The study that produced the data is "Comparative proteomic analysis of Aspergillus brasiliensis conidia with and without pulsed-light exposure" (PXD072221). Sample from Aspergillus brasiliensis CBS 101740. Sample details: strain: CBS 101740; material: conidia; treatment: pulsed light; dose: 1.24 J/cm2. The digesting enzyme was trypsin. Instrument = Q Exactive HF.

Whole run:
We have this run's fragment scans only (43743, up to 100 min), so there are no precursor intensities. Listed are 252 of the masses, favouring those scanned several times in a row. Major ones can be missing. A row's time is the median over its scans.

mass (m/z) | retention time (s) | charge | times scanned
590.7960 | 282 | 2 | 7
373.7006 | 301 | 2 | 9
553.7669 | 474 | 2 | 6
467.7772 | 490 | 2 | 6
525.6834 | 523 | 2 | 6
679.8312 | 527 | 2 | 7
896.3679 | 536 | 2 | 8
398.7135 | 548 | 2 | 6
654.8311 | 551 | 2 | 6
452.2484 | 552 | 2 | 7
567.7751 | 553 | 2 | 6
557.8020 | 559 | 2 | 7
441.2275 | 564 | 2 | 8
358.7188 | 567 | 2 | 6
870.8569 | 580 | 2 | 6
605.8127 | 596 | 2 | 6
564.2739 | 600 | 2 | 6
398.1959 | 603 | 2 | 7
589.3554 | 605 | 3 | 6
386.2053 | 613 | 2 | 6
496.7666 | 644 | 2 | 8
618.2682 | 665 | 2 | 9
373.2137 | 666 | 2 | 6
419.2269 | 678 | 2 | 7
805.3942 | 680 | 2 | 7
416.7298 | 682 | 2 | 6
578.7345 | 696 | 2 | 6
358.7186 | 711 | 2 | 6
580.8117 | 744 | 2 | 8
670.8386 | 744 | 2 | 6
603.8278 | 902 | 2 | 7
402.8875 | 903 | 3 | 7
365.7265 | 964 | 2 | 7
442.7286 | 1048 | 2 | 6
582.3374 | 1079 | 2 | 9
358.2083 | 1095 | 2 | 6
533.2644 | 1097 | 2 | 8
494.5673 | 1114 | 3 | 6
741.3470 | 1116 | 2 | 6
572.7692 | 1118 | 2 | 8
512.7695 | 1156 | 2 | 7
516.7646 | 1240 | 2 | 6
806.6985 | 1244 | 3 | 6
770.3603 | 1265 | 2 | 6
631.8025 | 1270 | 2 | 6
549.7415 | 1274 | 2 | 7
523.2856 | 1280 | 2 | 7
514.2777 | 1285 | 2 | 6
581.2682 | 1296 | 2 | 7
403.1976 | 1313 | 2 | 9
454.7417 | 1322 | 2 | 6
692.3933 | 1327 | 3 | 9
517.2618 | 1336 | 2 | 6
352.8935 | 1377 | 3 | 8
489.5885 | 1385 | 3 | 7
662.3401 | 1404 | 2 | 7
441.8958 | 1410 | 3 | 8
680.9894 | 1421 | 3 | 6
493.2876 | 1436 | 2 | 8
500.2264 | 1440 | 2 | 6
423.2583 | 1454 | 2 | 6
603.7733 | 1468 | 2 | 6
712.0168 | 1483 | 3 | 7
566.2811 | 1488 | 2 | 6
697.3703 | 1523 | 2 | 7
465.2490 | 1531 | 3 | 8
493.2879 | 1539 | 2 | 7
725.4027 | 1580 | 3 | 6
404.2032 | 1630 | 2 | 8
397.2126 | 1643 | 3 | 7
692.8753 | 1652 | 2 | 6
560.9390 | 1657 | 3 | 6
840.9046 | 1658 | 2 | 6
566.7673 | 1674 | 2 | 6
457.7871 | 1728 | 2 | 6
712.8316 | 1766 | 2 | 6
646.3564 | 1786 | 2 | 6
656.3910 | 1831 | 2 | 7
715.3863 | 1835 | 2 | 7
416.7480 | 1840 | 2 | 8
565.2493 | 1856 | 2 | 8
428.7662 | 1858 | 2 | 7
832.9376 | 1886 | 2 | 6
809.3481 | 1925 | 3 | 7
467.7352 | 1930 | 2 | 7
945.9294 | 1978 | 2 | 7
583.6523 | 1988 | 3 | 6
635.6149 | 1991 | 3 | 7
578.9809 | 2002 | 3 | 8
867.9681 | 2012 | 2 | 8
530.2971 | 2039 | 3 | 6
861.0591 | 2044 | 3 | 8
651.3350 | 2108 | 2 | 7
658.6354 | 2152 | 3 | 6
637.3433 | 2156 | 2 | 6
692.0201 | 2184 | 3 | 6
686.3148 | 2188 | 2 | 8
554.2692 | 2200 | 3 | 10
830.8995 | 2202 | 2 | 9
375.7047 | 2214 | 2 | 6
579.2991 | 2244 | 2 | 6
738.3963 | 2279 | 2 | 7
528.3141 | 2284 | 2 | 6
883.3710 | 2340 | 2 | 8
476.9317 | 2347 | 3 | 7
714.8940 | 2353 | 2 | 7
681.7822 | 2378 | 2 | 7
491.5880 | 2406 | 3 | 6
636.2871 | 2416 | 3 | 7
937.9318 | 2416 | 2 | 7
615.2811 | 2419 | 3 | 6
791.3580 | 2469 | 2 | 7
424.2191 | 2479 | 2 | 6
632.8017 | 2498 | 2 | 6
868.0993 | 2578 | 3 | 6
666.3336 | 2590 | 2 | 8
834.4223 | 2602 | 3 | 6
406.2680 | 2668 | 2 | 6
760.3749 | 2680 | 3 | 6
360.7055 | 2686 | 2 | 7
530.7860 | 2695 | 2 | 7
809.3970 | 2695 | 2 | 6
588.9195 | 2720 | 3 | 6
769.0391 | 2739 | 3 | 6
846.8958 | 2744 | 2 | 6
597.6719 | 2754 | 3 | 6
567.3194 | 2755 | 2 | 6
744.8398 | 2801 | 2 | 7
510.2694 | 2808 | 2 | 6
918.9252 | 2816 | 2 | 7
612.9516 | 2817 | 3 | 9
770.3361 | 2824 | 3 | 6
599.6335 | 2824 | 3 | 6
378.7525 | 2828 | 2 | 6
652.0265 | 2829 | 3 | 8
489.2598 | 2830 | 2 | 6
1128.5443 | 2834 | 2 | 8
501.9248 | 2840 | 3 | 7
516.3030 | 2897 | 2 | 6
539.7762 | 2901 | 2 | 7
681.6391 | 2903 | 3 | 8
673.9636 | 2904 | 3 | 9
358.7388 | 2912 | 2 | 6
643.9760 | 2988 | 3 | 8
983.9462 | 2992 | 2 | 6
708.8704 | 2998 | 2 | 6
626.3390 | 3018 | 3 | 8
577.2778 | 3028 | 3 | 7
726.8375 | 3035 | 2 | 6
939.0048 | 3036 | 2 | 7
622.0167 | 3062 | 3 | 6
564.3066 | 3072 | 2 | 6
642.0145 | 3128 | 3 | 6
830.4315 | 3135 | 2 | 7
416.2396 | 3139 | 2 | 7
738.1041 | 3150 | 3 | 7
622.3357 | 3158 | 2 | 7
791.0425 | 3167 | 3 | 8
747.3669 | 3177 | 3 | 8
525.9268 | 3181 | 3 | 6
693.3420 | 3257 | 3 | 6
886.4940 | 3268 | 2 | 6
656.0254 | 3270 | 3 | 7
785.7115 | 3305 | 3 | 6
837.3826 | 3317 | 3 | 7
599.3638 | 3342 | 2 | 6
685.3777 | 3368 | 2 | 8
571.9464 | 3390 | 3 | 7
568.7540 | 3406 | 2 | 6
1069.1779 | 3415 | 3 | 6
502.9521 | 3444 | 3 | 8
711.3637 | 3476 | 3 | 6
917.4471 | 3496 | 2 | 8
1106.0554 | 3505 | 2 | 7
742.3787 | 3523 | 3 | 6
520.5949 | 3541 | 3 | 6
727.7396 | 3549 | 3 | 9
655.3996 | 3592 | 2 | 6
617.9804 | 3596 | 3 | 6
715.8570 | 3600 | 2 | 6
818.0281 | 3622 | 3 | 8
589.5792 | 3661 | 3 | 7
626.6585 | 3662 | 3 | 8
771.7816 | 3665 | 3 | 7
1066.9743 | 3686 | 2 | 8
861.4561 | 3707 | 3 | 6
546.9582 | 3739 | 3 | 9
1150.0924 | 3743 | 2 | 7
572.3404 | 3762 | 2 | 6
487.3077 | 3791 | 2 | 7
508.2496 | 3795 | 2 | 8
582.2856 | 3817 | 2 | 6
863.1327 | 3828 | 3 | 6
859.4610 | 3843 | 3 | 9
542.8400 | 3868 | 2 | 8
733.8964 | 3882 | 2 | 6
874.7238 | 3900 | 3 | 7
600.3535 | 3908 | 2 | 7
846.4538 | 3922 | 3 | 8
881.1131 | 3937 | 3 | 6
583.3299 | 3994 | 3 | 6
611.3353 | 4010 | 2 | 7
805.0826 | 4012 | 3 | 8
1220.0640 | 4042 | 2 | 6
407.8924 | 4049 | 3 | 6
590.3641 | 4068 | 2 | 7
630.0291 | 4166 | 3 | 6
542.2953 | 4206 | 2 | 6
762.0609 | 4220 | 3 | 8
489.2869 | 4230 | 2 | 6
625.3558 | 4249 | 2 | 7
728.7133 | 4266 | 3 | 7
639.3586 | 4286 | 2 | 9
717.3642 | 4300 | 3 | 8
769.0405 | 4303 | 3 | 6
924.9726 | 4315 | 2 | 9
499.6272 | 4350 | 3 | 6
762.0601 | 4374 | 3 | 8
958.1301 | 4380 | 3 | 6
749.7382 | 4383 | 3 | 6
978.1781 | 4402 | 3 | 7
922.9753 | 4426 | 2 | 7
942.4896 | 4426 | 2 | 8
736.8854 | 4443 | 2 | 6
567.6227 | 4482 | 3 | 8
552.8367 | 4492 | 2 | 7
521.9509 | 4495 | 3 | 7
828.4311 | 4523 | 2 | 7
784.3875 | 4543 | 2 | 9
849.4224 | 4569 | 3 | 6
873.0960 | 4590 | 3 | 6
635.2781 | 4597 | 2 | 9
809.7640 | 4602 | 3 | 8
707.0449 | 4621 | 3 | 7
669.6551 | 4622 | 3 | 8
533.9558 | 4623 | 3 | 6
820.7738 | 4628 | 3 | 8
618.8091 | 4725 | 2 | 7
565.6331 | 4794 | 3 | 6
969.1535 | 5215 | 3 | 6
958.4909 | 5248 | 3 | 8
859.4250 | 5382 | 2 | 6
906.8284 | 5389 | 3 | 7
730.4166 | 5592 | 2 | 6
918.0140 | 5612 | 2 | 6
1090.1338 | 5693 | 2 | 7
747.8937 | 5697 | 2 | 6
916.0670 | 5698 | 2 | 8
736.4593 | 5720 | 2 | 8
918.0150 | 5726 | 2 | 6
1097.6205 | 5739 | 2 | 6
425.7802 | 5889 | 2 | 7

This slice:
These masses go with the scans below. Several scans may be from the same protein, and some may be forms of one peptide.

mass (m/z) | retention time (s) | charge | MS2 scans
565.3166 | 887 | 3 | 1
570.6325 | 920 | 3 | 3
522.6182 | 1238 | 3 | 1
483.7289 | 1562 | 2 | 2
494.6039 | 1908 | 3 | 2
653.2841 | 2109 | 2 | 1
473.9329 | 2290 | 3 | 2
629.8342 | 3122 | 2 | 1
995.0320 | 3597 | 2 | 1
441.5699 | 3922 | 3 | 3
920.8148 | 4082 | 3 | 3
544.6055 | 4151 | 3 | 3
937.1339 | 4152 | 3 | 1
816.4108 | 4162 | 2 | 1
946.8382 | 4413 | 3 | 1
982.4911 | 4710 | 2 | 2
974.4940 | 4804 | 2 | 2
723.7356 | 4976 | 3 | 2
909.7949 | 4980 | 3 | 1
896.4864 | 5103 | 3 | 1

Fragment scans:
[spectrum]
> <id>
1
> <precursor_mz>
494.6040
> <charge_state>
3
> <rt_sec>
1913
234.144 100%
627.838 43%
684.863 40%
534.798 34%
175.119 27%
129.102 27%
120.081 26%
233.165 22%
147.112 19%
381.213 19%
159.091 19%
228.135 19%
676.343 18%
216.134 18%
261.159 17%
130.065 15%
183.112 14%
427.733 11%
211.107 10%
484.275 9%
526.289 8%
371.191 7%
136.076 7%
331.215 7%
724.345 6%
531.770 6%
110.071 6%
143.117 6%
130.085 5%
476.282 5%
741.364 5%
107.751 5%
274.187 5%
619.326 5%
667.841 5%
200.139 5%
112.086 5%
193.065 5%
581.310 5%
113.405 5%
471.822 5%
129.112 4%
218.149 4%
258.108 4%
Interpreted peaks: 110.071 -> Imm-H, 112.086 -> Imm-R-NH3, 129.112 -> Imm-R, 159.091 -> Imm-W, 175.119 -> y1, 200.139 -> a2, 211.107 -> b2-NH3, 228.135 -> b2, 371.191 -> y6++, 427.733 -> y7++, 484.275 -> y8++, 526.289 -> y9-NH3++, 534.798 -> y9++, 619.326 -> y10-NH3++, 627.838 -> y10++, 676.343 -> y11-NH3++, 684.863 -> y11++, 724.345 -> y6-NH3
Possible identities:
1. INWTIIGHSERR (99%)

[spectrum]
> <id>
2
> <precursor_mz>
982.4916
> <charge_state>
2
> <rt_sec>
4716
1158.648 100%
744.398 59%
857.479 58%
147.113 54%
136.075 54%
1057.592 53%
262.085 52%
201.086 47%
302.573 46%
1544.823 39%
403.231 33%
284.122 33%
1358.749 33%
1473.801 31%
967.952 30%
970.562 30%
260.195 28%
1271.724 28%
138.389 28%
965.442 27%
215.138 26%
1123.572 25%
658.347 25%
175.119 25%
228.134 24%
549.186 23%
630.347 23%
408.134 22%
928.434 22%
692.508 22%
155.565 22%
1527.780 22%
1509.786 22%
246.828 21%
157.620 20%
Interpreted peaks: 147.113 -> y1, 215.138 -> internal IT, 228.134 -> internal IN, 262.085 -> b2, 403.231 -> y4, 630.347 -> y6, 744.398 -> y7, 857.479 -> y8, 970.562 -> y9, 1057.592 -> y10, 1158.648 -> y11, 1271.724 -> y12, 1358.749 -> y13, 1473.801 -> y14, 1527.780 -> y15-NH3, 1544.823 -> y15
Possible identities:
1. M[+15.9949]NGTADSITSIINNLNAAK (99%)

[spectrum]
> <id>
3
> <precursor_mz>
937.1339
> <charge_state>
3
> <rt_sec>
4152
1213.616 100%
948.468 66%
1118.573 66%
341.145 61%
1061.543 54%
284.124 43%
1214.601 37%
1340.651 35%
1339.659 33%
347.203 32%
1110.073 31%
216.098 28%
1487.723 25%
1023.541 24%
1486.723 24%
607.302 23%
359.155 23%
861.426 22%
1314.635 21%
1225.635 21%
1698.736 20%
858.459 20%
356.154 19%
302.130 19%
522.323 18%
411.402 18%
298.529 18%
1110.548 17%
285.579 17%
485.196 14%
Interpreted peaks: 216.098 -> internal SQ, 284.124 -> b3-H2O, 302.130 -> b3, 341.145 -> b4-H2O, 359.155 -> b4, 522.323 -> internal PPTII, 607.302 -> y11++, 858.459 -> y8, 1061.543 -> y20-NH3++, 1110.073 -> y21-NH3++, 1118.573 -> y21++, 1213.616 -> y11, 1314.635 -> y12, 1340.651 -> y26++
Possible identities:
1. [+42.0106]-SATGSQPPTIISANQTPEEEANLNVAK (90%)

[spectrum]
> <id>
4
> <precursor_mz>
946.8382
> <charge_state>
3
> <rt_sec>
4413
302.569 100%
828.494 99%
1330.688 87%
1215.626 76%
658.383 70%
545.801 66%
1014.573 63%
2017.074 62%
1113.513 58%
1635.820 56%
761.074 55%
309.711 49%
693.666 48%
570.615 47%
Interpreted peaks: 545.801 -> b11++, 658.383 -> y6, 828.494 -> y8, 1014.573 -> y9, 1215.626 -> y11, 1330.688 -> y12, 1635.820 -> y15
Possible identities:
1. LTHNKPGTGALLSFADSNWGLSISVPR (90%)

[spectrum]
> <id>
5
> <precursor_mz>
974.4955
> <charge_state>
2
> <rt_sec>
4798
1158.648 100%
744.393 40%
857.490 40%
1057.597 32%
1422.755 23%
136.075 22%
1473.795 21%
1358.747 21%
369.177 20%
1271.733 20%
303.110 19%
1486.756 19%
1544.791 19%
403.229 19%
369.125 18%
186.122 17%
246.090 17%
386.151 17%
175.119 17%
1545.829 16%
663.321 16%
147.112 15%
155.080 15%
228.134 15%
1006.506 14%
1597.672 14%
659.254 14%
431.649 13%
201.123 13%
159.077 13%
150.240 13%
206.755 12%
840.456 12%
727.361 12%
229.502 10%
Relative to scan 2, the neutral mass is about 15.99 Da lighter. Shared peaks include that scan's y4, y7, y8, y10, y11, y12, y13 and y14. Moved by the same mass: that scan's b2 to 246.090.
Interpreted peaks: 147.112 -> y1, 159.077 -> internal GT, 201.123 -> y2-NH3, 228.134 -> internal IN, 246.090 -> b2, 303.110 -> b3, 386.151 -> b4-H2O, 403.229 -> y4, 659.254 -> b7-H2O, 727.361 -> y7-NH3, 744.393 -> y7, 840.456 -> y8-NH3, 857.490 -> y8, 1057.597 -> y10, 1158.648 -> y11, 1271.733 -> y12, 1358.747 -> y13, 1473.795 -> y14
Possible identities:
1. MNGTADSITSIINNLNAAK (99%)

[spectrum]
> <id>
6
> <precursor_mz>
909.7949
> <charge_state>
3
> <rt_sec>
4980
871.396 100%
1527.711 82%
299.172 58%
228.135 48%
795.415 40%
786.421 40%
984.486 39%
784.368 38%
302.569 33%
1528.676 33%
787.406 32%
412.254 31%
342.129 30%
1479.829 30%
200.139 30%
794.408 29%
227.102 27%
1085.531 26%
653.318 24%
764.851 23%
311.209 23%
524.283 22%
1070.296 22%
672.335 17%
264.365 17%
Interpreted peaks: 200.139 -> a2, 227.102 -> internal PE, 228.135 -> b2, 299.172 -> b3, 342.129 -> internal PED, 412.254 -> b4, 524.283 -> y4, 653.318 -> y5, 784.368 -> y6, 871.396 -> y7, 984.486 -> y8, 1085.531 -> y9, 1527.711 -> y13
Possible identities:
1. NLALVGQYVEIPEDTTLSMEYSVR (90%)

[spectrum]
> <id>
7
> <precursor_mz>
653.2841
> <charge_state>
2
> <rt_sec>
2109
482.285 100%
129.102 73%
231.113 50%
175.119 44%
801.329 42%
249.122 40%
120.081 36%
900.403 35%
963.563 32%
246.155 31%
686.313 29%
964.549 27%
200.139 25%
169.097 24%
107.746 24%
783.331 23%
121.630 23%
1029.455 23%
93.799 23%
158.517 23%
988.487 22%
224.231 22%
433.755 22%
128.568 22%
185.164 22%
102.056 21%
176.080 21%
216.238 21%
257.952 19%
Interpreted peaks: 102.056 -> a1, 120.081 -> Imm-F, 175.119 -> y1, 249.122 -> a2, 686.313 -> y6, 783.331 -> y7-H2O, 801.329 -> y7, 900.403 -> y8, 1029.455 -> y9
Possible identities:
1. EFEVDSYSSSR (99%)

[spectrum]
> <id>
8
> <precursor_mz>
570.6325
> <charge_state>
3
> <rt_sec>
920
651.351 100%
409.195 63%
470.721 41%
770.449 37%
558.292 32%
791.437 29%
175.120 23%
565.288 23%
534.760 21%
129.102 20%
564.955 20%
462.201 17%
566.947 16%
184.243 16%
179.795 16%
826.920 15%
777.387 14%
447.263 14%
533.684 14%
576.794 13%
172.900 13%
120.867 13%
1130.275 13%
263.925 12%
Interpreted peaks: 175.120 -> y1, 409.195 -> b3, 462.201 -> b7-NH3++, 470.721 -> b7++, 558.292 -> y5, 564.955 -> parent-NH3+++, 565.288 -> parent-NH3+++ iso1, 576.794 -> b9++, 651.351 -> y11++, 770.449 -> y7, 777.387 -> y13++
Possible identities:
1. RHDYRPDVIPAQSR (90%)

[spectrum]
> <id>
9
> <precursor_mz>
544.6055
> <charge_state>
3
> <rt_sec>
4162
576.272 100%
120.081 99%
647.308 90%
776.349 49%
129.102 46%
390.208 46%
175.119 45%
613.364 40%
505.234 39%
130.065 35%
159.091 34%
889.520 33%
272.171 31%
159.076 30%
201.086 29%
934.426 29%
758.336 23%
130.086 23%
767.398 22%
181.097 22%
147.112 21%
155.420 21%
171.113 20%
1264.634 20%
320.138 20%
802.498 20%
Interpreted peaks: 159.076 -> internal SA, 159.091 -> Imm-W, 175.119 -> y1, 201.086 -> internal AE, 272.171 -> a2, 390.208 -> y3, 505.234 -> y4, 576.272 -> y5, 647.308 -> y6, 758.336 -> y7-H2O, 767.398 -> b7-H2O, 776.349 -> y7, 934.426 -> y9
Possible identities:
1. WLVDAISAEAADNTR (99%)

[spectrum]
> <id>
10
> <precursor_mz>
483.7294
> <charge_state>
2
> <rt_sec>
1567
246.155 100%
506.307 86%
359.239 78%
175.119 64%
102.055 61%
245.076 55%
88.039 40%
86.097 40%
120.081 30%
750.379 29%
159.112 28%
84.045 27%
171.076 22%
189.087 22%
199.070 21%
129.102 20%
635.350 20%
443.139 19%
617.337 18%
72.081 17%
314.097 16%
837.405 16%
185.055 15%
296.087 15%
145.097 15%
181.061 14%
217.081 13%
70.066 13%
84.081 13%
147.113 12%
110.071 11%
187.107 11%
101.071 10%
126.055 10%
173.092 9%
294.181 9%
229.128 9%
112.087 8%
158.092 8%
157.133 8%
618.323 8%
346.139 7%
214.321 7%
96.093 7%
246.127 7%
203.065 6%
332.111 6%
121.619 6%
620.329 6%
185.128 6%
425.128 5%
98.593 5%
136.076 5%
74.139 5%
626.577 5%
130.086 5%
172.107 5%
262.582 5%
Interpreted peaks: 84.045 -> Imm-E-H2O, 86.097 -> Imm-L/I, 88.039 -> Imm-D, 102.055 -> a1, 112.087 -> Imm-R-NH3, 120.081 -> Imm-F, 157.133 -> internal IA-CO, 158.092 -> y1-NH3, 175.119 -> y1, 185.055 -> internal SD-H2O, 185.128 -> internal IA, 189.087 -> a2, 199.070 -> b2-H2O, 203.065 -> internal SD, 217.081 -> b2, 229.128 -> y2-NH3, 245.076 -> internal DE, 246.155 -> y2, 314.097 -> b3-H2O, 332.111 -> b3, 359.239 -> y3, 443.139 -> b4-H2O, 506.307 -> y4, 617.337 -> y5-H2O, 618.323 -> y5-NH3, 635.350 -> y5, 750.379 -> y6, 837.405 -> y7
Possible identities:
1. ESDEFIAR (99%)

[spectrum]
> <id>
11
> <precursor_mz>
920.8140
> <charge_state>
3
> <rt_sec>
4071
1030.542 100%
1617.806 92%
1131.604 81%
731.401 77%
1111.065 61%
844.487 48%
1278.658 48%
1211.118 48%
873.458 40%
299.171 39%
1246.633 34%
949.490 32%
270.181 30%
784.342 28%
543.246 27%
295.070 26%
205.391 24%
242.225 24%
Interpreted peaks: 270.181 -> b3, 299.171 -> internal GVAA, 731.401 -> y6, 844.487 -> y7, 873.458 -> y16++, 1030.542 -> y9, 1111.065 -> y20++, 1131.604 -> y10, 1278.658 -> y11, 1617.806 -> y15
Possible identities:
1. IGVAAQNVFDKPNGAFTGEISVEQLR (90%)

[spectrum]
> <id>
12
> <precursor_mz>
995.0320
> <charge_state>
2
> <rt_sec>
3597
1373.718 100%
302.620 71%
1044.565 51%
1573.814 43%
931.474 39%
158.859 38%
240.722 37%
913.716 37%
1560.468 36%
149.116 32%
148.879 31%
Interpreted peaks: 931.474 -> y8, 1044.565 -> y9, 1373.718 -> y12, 1573.814 -> y14
Possible identities:
1. EALTTVSEIILKDNGEQK selected as M+1 (60%)

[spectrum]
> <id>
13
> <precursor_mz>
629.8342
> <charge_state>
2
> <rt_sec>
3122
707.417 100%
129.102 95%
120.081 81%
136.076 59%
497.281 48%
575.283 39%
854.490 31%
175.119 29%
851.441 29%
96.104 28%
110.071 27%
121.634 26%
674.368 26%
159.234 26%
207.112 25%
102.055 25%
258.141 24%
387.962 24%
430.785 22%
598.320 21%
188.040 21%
Interpreted peaks: 120.081 -> Imm-F, 175.119 -> y1, 258.141 -> b3, 497.281 -> y5, 707.417 -> y7, 854.490 -> y8
Possible identities:
1. LSGM[+15.9949]FPLPGAPR (90%)

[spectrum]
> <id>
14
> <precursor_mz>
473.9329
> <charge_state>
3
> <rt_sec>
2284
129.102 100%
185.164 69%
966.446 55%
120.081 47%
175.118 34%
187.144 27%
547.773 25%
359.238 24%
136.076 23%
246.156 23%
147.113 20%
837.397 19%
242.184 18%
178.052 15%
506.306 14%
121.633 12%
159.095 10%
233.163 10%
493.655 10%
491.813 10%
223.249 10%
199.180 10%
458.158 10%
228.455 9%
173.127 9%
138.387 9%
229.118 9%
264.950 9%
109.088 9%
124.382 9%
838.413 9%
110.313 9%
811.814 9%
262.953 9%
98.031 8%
Against scan 10, the neutral mass is about 453.33 Da heavier. The peaks in common include that scan's y1, y2, y3, y4 and y7.
Interpreted peaks: 120.081 -> Imm-F, 175.118 -> y1, 185.164 -> a2, 242.184 -> internal LK, 246.156 -> y2, 359.238 -> y3, 506.306 -> y4, 547.773 -> y9++, 837.397 -> y7, 966.446 -> y8
Possible identities:
1. VILKESDEFIAR (99%)

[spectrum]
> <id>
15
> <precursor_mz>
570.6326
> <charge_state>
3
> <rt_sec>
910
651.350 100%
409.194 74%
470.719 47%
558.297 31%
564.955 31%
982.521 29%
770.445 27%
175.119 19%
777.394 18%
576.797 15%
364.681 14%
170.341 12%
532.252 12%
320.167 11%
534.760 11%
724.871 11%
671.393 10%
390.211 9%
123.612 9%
Same precursor as scan 8 and at about the same time. The peaks in common include scan 8's b3, b7++, b9++, y1, y5, y7, y11++ and y13++.
Interpreted peaks: 175.119 -> y1, 364.681 -> b5++, 390.211 -> y3, 409.194 -> b3, 470.719 -> b7++, 532.252 -> internal DYRP, 558.297 -> y5, 564.955 -> parent-NH3+++, 576.797 -> b9++, 651.350 -> y11++, 671.393 -> y6, 724.871 -> b12++, 770.445 -> y7, 777.394 -> y13++, 982.521 -> y9
Possible identities:
1. RHDYRPDVIPAQSR (99%)

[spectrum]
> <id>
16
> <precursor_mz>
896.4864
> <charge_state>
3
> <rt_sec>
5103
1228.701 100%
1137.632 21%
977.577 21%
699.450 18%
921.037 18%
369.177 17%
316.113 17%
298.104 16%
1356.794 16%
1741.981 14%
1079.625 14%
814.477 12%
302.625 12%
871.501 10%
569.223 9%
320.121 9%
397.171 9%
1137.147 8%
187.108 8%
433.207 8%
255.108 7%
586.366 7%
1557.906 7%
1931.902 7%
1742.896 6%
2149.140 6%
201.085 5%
Interpreted peaks: 201.085 -> b2, 298.104 -> b3-H2O, 316.113 -> b3, 320.121 -> internal DGF, 397.171 -> b4-H2O, 433.207 -> internal DGFL, 569.223 -> b6-H2O, 586.366 -> y5, 699.450 -> y6, 814.477 -> y7, 871.501 -> y17++, 921.037 -> y18++, 977.577 -> y19++, 1079.625 -> y21++, 1137.147 -> y22++, 1228.701 -> y11, 1356.794 -> y12, 1741.981 -> y17
Possible identities:
1. EADVDGFLVGGASLKPAFVDIINARL (90%)

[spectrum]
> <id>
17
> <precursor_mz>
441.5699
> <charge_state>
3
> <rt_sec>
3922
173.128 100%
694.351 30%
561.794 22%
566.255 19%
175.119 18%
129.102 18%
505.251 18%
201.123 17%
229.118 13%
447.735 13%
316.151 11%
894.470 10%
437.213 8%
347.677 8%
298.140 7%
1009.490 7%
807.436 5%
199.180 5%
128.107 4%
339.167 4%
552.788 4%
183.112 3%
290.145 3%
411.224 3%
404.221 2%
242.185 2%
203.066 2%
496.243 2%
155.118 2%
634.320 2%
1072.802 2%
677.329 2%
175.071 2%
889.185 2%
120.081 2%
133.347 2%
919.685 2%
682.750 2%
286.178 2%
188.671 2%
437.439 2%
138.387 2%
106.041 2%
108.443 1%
Interpreted peaks: 120.081 -> Imm-F, 173.128 -> a2, 175.071 -> internal DS-CO, 175.119 -> y1, 183.112 -> b2-H2O, 201.123 -> b2, 203.066 -> internal DS, 229.118 -> internal LD, 242.185 -> internal IK, 290.145 -> y2, 298.140 -> internal LDS-H2O, 316.151 -> internal LDS, 339.167 -> y5-NH3++, 347.677 -> y5++, 404.221 -> y6++, 411.224 -> b4-H2O, 437.213 -> y3, 447.735 -> y7++, 496.243 -> y8-H2O++, 505.251 -> y8++, 552.788 -> y9-H2O++, 561.794 -> y9++, 566.255 -> y4, 677.329 -> y5-NH3, 694.351 -> y5, 807.436 -> y6, 894.470 -> y7, 1009.490 -> y8
Possible identities:
1. SLLDSIKEFDR (99%)

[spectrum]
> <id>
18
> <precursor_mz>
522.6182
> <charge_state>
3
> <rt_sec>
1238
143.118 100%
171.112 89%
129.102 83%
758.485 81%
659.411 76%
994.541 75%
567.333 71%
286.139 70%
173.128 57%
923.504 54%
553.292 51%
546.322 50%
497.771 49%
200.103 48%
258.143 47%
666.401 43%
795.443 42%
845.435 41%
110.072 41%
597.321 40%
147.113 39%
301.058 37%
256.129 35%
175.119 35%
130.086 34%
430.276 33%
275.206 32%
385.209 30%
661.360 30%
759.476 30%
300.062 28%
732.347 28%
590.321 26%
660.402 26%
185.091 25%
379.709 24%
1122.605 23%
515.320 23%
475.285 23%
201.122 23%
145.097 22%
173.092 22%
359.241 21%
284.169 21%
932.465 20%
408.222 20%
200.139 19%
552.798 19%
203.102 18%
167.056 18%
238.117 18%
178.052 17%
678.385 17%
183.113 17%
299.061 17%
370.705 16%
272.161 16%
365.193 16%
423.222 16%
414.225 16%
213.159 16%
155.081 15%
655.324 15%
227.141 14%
Interpreted peaks: 110.072 -> Imm-H, 143.118 -> a2, 171.112 -> b2, 175.119 -> y1, 272.161 -> b3, 284.169 -> y5++, 359.241 -> y3, 430.276 -> y4, 497.771 -> y9++, 552.798 -> y10-H2O++, 553.292 -> y10-NH3++, 567.333 -> y5, 597.321 -> y11++, 666.401 -> y6, 795.443 -> y7, 923.504 -> y8, 994.541 -> y9, 1122.605 -> y10
Possible identities:
1. VATTAQAQEVHAAIR (99%)

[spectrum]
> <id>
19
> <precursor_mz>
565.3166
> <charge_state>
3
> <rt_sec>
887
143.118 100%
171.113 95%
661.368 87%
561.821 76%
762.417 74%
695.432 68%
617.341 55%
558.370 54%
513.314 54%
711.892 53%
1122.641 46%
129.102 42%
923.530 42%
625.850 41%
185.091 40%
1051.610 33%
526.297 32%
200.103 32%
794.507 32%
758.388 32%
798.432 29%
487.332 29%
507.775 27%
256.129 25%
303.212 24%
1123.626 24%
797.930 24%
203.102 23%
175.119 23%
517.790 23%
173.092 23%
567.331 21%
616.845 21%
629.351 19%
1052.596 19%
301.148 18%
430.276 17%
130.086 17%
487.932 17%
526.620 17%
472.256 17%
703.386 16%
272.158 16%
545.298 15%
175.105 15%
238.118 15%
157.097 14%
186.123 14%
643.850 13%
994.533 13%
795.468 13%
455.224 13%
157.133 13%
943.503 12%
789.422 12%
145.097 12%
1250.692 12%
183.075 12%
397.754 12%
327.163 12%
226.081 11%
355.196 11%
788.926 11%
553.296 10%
Compared with scan 18, this peptide measures about 128.10 Da heavier. The peaks in common include scan 18's b2 and b3. Shifted by that mass: scan 18's y1 to 303.212 (y2 here), y3 to 487.332 (y4 here), y4 to 558.370 (y5 here), y5 to 695.432 (y6 here), y6 to 794.507 (y7 here).
Interpreted peaks: 129.102 -> y1-H2O, 130.086 -> y1-NH3, 143.118 -> a2, 145.097 -> internal AT-CO, 171.113 -> b2, 173.092 -> internal AT, 175.105 -> internal TT-CO, 185.091 -> internal TT-H2O, 200.103 -> internal AQ, 203.102 -> internal TT, 272.158 -> b3, 301.148 -> internal TAQ, 303.212 -> y2, 355.196 -> b4-H2O, 397.754 -> y7++, 487.332 -> y4, 517.790 -> y9-NH3++, 526.297 -> y9++, 558.370 -> y5, 561.821 -> y10++, 616.845 -> y11-H2O++, 617.341 -> y11-NH3++, 625.850 -> y11++, 661.368 -> y12++, 695.432 -> y6, 703.386 -> y13-NH3++, 711.892 -> y13++, 762.417 -> y14++, 788.926 -> y15-H2O++, 789.422 -> y15-NH3++, 794.507 -> y7, 797.930 -> y15++, 798.432 -> y15++ iso1, 923.530 -> y8, 1051.610 -> y9, 1122.641 -> y10, 1250.692 -> y11
Possible identities:
1. VATTAQAQEVHAAIRK (99%)

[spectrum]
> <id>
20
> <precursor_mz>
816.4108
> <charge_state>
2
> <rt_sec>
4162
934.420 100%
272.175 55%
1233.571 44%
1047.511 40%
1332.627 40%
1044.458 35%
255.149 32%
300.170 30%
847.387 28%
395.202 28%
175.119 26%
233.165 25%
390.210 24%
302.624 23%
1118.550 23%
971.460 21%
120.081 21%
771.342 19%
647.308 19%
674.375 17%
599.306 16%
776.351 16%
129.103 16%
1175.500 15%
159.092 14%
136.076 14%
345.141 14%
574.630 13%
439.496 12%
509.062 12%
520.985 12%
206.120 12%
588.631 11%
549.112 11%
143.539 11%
The same neutral mass as scan 9, at another charge and at about the same time. The peaks in common include scan 9's y1, y3, y6, y7 and y9.
Interpreted peaks: 159.092 -> Imm-W, 175.119 -> y1, 272.175 -> a2, 300.170 -> b2, 390.210 -> y3, 647.308 -> y6, 776.351 -> y7, 847.387 -> y8, 934.420 -> y9, 1047.511 -> y10, 1118.550 -> y11, 1233.571 -> y12, 1332.627 -> y13
Possible identities:
1. WLVDAISAEAADNTR (90%)

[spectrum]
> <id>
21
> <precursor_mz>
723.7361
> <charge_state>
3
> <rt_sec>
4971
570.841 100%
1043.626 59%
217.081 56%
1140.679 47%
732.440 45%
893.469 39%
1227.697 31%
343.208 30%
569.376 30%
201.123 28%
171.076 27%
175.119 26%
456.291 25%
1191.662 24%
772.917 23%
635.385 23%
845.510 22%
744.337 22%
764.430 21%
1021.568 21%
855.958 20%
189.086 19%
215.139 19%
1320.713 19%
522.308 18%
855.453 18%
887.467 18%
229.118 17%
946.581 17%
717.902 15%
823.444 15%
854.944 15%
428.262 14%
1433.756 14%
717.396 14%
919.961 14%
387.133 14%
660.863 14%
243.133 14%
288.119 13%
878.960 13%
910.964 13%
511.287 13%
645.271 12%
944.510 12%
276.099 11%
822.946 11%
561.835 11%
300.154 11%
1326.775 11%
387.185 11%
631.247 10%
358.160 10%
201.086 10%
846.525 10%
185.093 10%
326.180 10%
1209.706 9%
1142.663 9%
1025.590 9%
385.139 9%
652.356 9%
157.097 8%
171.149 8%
Interpreted peaks: 157.097 -> internal SP-CO, 175.119 -> y1, 185.093 -> internal SP, 201.086 -> internal AE, 201.123 -> a2, 215.139 -> internal TL, 229.118 -> b2, 288.119 -> internal ESA, 300.154 -> internal AEV, 326.180 -> y3-NH3, 343.208 -> y3, 358.160 -> b3, 387.185 -> internal SAEV, 456.291 -> y4, 522.308 -> y9++, 561.835 -> y10-H2O++, 569.376 -> y5, 570.841 -> y10++, 645.271 -> b6, 732.440 -> y6, 744.337 -> b7, 845.510 -> y7, 946.581 -> y8, 1043.626 -> y9, 1140.679 -> y10, 1209.706 -> y11-H2O, 1227.697 -> y11, 1326.775 -> y12
Possible identities:
1. LDESAEVVVSPPTLYLLPAR (90%)
Likely interfering peptide: TDLEM[+15.9949]QIEGLKEELAYLR/3 at m/z 723.04, with 217.081 -> b2, 635.385 -> y5, 764.430 -> y6, 893.469 -> y7, 1021.568 -> y8, 1320.713 -> y11

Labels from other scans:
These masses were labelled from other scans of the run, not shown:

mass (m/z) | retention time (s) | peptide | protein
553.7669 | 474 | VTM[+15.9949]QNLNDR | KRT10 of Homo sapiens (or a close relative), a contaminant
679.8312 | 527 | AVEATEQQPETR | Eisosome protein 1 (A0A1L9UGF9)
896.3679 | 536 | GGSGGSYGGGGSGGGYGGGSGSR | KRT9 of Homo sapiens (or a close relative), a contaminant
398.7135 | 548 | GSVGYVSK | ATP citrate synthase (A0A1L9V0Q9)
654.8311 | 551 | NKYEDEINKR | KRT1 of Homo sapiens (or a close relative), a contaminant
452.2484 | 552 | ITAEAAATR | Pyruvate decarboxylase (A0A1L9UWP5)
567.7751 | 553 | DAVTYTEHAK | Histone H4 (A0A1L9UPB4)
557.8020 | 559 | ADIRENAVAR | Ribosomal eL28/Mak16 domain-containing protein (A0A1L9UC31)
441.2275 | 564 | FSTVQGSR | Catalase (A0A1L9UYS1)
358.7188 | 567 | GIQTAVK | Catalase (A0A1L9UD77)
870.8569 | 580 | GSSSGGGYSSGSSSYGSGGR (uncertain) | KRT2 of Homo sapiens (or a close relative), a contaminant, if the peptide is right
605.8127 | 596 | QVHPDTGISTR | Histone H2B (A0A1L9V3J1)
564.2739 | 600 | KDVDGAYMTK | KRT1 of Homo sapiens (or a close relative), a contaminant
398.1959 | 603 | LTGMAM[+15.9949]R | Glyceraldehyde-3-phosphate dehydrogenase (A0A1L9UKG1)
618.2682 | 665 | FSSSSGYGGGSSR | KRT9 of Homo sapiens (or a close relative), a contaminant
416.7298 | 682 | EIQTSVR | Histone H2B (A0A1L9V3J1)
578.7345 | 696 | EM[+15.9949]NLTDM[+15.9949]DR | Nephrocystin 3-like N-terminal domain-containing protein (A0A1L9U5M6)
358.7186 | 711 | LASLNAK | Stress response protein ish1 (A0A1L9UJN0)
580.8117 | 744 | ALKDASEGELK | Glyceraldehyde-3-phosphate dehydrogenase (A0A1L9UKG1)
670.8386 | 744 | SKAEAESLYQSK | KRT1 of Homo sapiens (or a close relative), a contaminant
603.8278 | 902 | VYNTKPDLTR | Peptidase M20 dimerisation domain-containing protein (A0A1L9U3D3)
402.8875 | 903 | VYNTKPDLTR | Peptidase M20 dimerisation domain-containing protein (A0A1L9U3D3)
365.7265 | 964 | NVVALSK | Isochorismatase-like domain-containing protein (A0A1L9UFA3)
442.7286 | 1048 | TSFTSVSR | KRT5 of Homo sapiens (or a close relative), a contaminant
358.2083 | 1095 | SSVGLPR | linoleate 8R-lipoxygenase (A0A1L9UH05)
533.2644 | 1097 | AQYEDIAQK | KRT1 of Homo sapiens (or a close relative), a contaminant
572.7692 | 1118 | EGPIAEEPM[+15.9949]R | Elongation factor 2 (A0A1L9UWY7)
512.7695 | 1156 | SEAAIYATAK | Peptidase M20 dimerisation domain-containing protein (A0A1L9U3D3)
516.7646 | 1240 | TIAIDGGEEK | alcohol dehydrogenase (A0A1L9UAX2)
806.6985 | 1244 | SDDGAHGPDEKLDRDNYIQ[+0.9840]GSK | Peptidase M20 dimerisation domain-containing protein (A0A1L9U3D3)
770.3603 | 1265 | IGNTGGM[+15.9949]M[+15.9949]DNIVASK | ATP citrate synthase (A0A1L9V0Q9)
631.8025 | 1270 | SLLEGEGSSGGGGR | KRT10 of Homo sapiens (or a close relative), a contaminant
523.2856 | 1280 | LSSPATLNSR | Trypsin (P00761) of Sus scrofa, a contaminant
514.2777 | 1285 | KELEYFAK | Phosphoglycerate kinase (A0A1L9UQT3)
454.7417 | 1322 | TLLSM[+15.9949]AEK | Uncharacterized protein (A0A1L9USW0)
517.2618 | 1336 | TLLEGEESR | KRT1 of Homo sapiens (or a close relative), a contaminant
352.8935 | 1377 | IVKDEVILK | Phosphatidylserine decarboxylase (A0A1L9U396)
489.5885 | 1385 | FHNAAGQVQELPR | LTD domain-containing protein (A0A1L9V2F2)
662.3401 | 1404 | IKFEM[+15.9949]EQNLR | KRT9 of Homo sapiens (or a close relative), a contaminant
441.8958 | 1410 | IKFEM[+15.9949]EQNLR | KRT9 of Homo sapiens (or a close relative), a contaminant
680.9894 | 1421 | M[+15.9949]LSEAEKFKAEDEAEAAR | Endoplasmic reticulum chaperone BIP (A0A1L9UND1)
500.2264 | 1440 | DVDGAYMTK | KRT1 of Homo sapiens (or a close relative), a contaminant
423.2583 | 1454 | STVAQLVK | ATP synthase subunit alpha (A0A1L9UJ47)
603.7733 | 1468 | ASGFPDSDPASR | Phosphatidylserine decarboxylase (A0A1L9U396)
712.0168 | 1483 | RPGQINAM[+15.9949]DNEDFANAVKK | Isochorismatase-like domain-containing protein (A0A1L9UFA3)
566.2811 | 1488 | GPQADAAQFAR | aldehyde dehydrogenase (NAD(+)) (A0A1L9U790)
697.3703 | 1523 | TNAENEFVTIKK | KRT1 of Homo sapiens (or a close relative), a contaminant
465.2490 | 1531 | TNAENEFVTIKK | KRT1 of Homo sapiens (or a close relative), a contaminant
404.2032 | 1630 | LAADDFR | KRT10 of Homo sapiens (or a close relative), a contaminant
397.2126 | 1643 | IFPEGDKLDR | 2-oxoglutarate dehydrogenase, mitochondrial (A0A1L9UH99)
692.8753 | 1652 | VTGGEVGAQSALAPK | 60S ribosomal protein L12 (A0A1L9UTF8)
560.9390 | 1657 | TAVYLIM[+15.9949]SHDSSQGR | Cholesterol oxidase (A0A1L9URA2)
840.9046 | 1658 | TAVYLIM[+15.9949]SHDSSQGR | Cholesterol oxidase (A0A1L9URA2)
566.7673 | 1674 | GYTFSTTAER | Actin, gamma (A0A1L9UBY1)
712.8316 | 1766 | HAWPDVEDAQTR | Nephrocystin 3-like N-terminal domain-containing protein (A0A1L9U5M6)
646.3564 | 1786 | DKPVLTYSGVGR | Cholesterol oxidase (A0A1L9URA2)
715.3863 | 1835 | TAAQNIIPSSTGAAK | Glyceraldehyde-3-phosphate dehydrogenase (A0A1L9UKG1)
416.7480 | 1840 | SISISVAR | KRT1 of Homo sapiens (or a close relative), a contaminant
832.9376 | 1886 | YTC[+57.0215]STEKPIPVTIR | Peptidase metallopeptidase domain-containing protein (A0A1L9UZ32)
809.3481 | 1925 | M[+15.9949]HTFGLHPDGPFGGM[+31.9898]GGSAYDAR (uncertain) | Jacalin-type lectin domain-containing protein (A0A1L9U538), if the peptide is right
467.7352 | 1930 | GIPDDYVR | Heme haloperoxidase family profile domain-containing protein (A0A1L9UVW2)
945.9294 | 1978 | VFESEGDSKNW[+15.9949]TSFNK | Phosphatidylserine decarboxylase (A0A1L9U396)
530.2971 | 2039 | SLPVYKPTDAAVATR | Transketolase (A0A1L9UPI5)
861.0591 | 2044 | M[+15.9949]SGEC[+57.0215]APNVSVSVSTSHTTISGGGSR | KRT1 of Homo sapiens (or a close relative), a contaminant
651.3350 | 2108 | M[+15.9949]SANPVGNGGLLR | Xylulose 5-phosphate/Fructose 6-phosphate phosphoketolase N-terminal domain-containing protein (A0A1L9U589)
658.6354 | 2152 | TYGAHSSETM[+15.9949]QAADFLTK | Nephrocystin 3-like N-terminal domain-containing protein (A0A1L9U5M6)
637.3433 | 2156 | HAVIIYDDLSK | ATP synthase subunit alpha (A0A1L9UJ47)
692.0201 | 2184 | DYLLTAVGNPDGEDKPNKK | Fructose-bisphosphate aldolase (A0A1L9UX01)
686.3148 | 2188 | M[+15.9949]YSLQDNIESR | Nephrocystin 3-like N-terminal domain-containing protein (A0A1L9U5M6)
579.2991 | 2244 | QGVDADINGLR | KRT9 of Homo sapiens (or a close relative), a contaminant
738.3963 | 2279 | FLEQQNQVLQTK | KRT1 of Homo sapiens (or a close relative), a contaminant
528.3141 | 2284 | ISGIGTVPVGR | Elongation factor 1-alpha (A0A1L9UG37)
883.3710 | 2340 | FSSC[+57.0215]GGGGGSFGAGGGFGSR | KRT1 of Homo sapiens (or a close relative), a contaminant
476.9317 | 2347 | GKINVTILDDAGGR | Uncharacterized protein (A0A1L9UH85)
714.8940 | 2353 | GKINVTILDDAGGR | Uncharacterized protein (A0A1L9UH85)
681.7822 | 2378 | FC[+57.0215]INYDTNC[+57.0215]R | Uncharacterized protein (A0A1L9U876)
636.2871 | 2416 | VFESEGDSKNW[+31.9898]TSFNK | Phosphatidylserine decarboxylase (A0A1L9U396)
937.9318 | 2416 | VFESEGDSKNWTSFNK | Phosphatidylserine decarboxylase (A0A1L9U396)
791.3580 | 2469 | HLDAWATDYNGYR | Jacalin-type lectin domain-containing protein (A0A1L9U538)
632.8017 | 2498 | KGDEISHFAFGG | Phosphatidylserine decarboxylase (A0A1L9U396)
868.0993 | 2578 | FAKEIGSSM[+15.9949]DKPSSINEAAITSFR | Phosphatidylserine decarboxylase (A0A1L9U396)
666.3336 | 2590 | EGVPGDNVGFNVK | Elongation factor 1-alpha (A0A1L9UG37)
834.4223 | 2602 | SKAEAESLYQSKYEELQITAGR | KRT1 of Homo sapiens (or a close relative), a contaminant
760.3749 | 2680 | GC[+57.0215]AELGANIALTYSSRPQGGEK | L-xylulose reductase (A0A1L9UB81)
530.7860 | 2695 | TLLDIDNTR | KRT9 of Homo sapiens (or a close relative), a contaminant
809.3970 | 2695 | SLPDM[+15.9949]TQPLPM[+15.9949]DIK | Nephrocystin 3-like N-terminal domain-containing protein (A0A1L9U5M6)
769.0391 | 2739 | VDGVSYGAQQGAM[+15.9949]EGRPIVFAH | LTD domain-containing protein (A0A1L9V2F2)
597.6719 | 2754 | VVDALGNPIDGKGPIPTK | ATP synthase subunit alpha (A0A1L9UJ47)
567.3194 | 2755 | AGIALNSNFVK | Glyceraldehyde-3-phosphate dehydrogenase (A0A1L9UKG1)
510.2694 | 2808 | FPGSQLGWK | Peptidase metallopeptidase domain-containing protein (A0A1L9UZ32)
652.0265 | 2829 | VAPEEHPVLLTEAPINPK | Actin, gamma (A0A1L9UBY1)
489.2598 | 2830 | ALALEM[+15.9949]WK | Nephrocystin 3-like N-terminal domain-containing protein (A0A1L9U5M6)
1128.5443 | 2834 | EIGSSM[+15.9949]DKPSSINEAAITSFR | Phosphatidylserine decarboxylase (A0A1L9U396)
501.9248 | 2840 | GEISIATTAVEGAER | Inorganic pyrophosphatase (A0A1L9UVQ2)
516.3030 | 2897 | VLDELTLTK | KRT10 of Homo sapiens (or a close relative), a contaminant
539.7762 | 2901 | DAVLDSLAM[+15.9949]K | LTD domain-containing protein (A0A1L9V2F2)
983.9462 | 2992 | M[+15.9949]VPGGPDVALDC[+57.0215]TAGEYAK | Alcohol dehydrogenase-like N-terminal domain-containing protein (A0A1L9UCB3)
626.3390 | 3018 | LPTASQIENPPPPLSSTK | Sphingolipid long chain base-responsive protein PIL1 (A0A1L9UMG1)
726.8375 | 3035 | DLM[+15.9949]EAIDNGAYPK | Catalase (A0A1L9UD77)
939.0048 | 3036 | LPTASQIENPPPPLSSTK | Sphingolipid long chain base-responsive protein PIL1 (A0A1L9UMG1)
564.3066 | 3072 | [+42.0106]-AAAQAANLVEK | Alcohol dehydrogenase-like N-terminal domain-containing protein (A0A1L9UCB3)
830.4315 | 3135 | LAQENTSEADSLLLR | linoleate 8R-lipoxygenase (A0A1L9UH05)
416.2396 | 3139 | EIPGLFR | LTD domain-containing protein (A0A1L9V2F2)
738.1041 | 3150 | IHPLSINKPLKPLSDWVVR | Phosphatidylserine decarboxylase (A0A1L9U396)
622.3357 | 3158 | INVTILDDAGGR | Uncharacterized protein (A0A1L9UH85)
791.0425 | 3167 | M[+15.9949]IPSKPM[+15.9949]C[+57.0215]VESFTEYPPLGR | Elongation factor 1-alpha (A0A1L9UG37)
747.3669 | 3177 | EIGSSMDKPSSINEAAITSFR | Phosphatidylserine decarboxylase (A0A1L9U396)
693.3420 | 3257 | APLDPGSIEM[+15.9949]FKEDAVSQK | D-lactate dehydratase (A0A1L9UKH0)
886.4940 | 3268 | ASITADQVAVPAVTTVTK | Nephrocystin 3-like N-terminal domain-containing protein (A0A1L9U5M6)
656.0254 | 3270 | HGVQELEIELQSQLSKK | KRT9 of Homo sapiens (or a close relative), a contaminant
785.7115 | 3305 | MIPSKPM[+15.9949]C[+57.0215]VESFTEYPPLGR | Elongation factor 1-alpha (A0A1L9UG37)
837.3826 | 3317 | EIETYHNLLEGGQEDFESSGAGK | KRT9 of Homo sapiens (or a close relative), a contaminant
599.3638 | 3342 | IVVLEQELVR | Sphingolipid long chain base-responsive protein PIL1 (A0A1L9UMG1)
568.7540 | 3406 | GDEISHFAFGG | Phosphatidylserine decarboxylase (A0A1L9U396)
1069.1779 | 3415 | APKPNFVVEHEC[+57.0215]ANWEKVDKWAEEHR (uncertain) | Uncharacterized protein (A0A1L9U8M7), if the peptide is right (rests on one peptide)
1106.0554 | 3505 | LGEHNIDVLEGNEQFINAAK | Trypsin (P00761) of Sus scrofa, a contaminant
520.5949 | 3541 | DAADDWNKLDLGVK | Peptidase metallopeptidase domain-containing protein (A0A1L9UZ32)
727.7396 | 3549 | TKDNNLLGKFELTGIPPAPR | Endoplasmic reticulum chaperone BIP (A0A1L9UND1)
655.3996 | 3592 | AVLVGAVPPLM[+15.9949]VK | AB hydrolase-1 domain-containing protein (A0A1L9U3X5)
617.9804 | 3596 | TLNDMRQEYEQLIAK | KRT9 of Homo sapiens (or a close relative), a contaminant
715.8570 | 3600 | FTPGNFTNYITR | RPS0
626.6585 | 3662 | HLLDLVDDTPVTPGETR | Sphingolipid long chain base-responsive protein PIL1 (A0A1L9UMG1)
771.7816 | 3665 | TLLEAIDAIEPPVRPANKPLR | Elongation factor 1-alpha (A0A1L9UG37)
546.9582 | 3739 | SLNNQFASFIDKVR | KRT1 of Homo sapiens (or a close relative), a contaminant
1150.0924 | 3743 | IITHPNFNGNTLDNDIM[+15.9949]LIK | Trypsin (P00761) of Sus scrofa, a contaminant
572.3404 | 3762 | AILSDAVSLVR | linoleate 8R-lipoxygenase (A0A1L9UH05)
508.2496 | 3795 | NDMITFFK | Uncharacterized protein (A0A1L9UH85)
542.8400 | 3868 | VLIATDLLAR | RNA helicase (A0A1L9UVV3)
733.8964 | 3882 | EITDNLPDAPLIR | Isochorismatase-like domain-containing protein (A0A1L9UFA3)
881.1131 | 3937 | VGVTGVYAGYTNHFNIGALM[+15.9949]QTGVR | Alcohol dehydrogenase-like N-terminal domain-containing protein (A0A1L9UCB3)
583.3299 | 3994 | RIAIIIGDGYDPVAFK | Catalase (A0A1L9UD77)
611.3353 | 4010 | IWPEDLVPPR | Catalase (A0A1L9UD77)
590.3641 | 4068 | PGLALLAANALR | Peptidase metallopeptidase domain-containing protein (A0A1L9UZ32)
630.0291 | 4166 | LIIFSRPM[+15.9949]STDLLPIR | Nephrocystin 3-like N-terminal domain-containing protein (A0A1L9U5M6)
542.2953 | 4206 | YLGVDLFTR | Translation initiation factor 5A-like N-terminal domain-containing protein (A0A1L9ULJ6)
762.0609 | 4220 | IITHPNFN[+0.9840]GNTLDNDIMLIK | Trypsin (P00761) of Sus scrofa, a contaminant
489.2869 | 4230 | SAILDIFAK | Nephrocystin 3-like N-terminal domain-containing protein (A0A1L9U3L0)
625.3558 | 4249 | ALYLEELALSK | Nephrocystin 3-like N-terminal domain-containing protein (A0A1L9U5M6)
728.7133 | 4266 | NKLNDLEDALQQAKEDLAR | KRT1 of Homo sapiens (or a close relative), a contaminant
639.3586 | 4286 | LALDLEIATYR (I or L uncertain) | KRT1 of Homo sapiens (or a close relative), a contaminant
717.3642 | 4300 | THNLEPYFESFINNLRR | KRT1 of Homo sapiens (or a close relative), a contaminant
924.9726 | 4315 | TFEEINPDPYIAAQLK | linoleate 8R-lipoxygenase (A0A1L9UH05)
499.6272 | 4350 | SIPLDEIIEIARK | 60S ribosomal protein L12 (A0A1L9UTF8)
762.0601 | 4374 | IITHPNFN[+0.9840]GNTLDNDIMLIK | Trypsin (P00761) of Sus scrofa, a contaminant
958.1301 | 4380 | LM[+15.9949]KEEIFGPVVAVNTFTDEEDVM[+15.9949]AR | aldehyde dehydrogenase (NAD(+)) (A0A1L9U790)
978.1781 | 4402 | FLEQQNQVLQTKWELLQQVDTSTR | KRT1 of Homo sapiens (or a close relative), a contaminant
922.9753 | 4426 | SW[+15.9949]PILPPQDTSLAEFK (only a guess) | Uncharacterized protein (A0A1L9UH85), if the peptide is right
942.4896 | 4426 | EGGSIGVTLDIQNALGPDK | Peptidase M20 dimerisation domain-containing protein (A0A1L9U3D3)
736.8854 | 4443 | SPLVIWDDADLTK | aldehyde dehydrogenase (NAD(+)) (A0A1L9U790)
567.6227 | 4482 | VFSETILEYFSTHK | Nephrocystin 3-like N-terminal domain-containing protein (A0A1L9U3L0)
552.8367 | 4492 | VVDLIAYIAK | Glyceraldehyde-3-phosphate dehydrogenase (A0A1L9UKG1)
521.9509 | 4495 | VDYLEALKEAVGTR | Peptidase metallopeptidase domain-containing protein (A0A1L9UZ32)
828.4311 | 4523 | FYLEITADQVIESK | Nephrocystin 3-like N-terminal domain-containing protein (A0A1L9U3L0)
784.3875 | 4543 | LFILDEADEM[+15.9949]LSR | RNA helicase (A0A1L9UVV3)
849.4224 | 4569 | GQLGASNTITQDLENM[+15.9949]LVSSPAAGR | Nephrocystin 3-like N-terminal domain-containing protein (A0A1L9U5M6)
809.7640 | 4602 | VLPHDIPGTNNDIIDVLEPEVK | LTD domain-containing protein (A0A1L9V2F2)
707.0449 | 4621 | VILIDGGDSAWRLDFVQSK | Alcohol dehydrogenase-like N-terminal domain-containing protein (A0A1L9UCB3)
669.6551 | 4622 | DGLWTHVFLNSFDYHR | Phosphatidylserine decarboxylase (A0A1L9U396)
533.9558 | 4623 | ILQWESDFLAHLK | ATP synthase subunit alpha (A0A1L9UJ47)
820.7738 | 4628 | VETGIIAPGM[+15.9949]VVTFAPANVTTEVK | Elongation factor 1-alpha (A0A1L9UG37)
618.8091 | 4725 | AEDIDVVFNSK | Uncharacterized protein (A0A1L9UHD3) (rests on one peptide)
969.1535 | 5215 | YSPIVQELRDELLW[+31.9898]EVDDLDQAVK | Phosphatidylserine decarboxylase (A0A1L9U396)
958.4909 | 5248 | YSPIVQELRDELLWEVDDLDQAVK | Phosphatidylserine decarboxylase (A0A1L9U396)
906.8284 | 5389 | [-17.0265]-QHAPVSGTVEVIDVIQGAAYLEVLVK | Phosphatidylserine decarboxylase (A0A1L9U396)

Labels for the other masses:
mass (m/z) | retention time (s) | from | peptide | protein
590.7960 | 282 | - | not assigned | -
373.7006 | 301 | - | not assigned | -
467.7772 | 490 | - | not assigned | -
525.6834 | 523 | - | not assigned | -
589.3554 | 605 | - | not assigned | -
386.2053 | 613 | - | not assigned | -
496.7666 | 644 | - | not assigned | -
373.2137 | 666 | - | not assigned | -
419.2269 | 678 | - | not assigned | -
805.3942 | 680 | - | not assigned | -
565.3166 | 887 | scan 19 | VATTAQAQEVHAAIRK | Triosephosphate isomerase (A0A1L9UZR2)
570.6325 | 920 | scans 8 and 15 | RHDYRPDVIPAQSR | Oleate hydratase (A0A1L9U9A2)
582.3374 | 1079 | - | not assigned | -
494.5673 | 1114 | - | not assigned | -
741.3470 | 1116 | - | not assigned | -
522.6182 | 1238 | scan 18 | VATTAQAQEVHAAIR | Triosephosphate isomerase (A0A1L9UZR2)
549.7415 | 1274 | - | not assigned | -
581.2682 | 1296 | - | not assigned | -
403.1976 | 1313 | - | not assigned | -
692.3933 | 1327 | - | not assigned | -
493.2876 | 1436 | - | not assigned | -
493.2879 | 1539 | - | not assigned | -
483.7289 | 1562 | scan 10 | ESDEFIAR | Triosephosphate isomerase (A0A1L9UZR2)
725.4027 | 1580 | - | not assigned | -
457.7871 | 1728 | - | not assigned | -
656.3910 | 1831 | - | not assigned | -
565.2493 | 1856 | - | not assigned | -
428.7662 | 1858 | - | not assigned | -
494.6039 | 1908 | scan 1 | INWTIIGHSERR | Triosephosphate isomerase (A0A1L9UZR2)
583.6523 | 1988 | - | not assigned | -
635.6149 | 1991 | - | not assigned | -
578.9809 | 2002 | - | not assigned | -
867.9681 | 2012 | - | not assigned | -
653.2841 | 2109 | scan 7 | EFEVDSYSSSR | Splicing factor U2AF subunit (A0A1L9UL63)
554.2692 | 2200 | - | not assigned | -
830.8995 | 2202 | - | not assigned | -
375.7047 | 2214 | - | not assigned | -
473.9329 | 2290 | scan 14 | VILKESDEFIAR | Triosephosphate isomerase (A0A1L9UZR2)
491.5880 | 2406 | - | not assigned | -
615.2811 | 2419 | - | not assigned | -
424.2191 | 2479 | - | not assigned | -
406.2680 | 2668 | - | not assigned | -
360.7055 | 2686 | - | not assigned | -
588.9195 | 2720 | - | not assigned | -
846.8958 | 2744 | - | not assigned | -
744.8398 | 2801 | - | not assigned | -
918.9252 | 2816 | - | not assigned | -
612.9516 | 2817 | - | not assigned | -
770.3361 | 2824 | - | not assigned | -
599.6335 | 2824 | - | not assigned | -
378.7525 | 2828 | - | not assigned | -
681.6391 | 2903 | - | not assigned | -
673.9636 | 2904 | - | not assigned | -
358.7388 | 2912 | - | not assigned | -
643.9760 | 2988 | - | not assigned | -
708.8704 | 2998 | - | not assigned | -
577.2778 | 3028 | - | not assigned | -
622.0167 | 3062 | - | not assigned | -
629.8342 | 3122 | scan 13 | LSGM[+15.9949]FPLPGAPR | Splicing factor U2AF subunit (A0A1L9UL63)
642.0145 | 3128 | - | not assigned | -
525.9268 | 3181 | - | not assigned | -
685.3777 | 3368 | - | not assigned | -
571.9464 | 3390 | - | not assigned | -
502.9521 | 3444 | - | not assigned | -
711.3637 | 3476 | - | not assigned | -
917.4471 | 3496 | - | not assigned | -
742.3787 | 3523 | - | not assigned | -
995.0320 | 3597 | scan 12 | EALTTVSEIILKDNGEQK selected as M+1 (uncertain) | Oleate hydratase (A0A1L9U9A2), if the peptide is right
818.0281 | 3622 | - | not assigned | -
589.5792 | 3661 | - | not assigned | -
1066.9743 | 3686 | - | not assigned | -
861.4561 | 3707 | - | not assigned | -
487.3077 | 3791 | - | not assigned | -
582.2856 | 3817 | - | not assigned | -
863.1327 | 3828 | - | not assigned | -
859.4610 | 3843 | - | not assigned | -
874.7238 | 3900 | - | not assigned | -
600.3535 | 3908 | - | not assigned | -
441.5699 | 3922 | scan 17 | SLLDSIKEFDR | Oleate hydratase (A0A1L9U9A2)
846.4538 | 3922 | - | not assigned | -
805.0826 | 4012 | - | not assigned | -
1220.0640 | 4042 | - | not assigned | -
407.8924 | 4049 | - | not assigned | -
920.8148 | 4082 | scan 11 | IGVAAQNVFDKPNGAFTGEISVEQLR | Triosephosphate isomerase (A0A1L9UZR2)
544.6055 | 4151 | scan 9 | WLVDAISAEAADNTR | Triosephosphate isomerase (A0A1L9UZR2)
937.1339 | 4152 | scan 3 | [+42.0106]-SATGSQPPTIISANQTPEEEANLNVAK | SnoaL-like domain-containing protein (A0A1L9UV18)
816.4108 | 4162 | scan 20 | WLVDAISAEAADNTR | Triosephosphate isomerase (A0A1L9UZR2)
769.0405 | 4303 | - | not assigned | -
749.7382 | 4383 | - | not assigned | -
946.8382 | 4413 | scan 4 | LTHNKPGTGALLSFADSNWGLSISVPR | Oleate hydratase (A0A1L9U9A2)
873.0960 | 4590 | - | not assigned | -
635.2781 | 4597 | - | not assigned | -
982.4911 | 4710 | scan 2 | M[+15.9949]NGTADSITSIINNLNAAK | Triosephosphate isomerase (A0A1L9UZR2)
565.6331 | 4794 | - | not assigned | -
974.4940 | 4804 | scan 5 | MNGTADSITSIINNLNAAK | Triosephosphate isomerase (A0A1L9UZR2)
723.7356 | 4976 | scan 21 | LDESAEVVVSPPTLYLLPAR | Triosephosphate isomerase (A0A1L9UZR2)
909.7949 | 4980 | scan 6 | NLALVGQYVEIPEDTTLSMEYSVR | Oleate hydratase (A0A1L9U9A2)
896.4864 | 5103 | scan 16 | EADVDGFLVGGASLKPAFVDIINARL | Triosephosphate isomerase (A0A1L9UZR2)
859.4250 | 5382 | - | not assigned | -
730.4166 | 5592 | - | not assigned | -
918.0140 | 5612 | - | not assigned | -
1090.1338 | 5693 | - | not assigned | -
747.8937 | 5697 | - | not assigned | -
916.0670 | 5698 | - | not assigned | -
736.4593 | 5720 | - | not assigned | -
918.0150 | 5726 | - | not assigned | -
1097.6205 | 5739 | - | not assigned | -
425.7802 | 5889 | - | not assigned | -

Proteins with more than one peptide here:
- Scans 1, 2, 5, 9, 10, 11, 14, 16, 18, 19, 20 and 21: 10 peptides of Triosephosphate isomerase (ASPBRDRAFT_165916, A0A1L9UZR2). These scans cover residues 13-51, 58-83, 87-110, 176-206 and 224-249 of its 249 residues.
- Scans 4, 6, 8, 15 and 17: 4 peptides of Oleate hydratase (ASPBRDRAFT_133809, A0A1L9U9A2). These scans cover residues 98-108, 364-390 and 467-504 of its 538 residues. Scan 12 may belong here too.
- Scans 7 and 13: 2 peptides of Splicing factor U2AF subunit (ASPBRDRAFT_42089, A0A1L9UL63). These scans cover residues 57-67 and 202-213 of its 574 residues.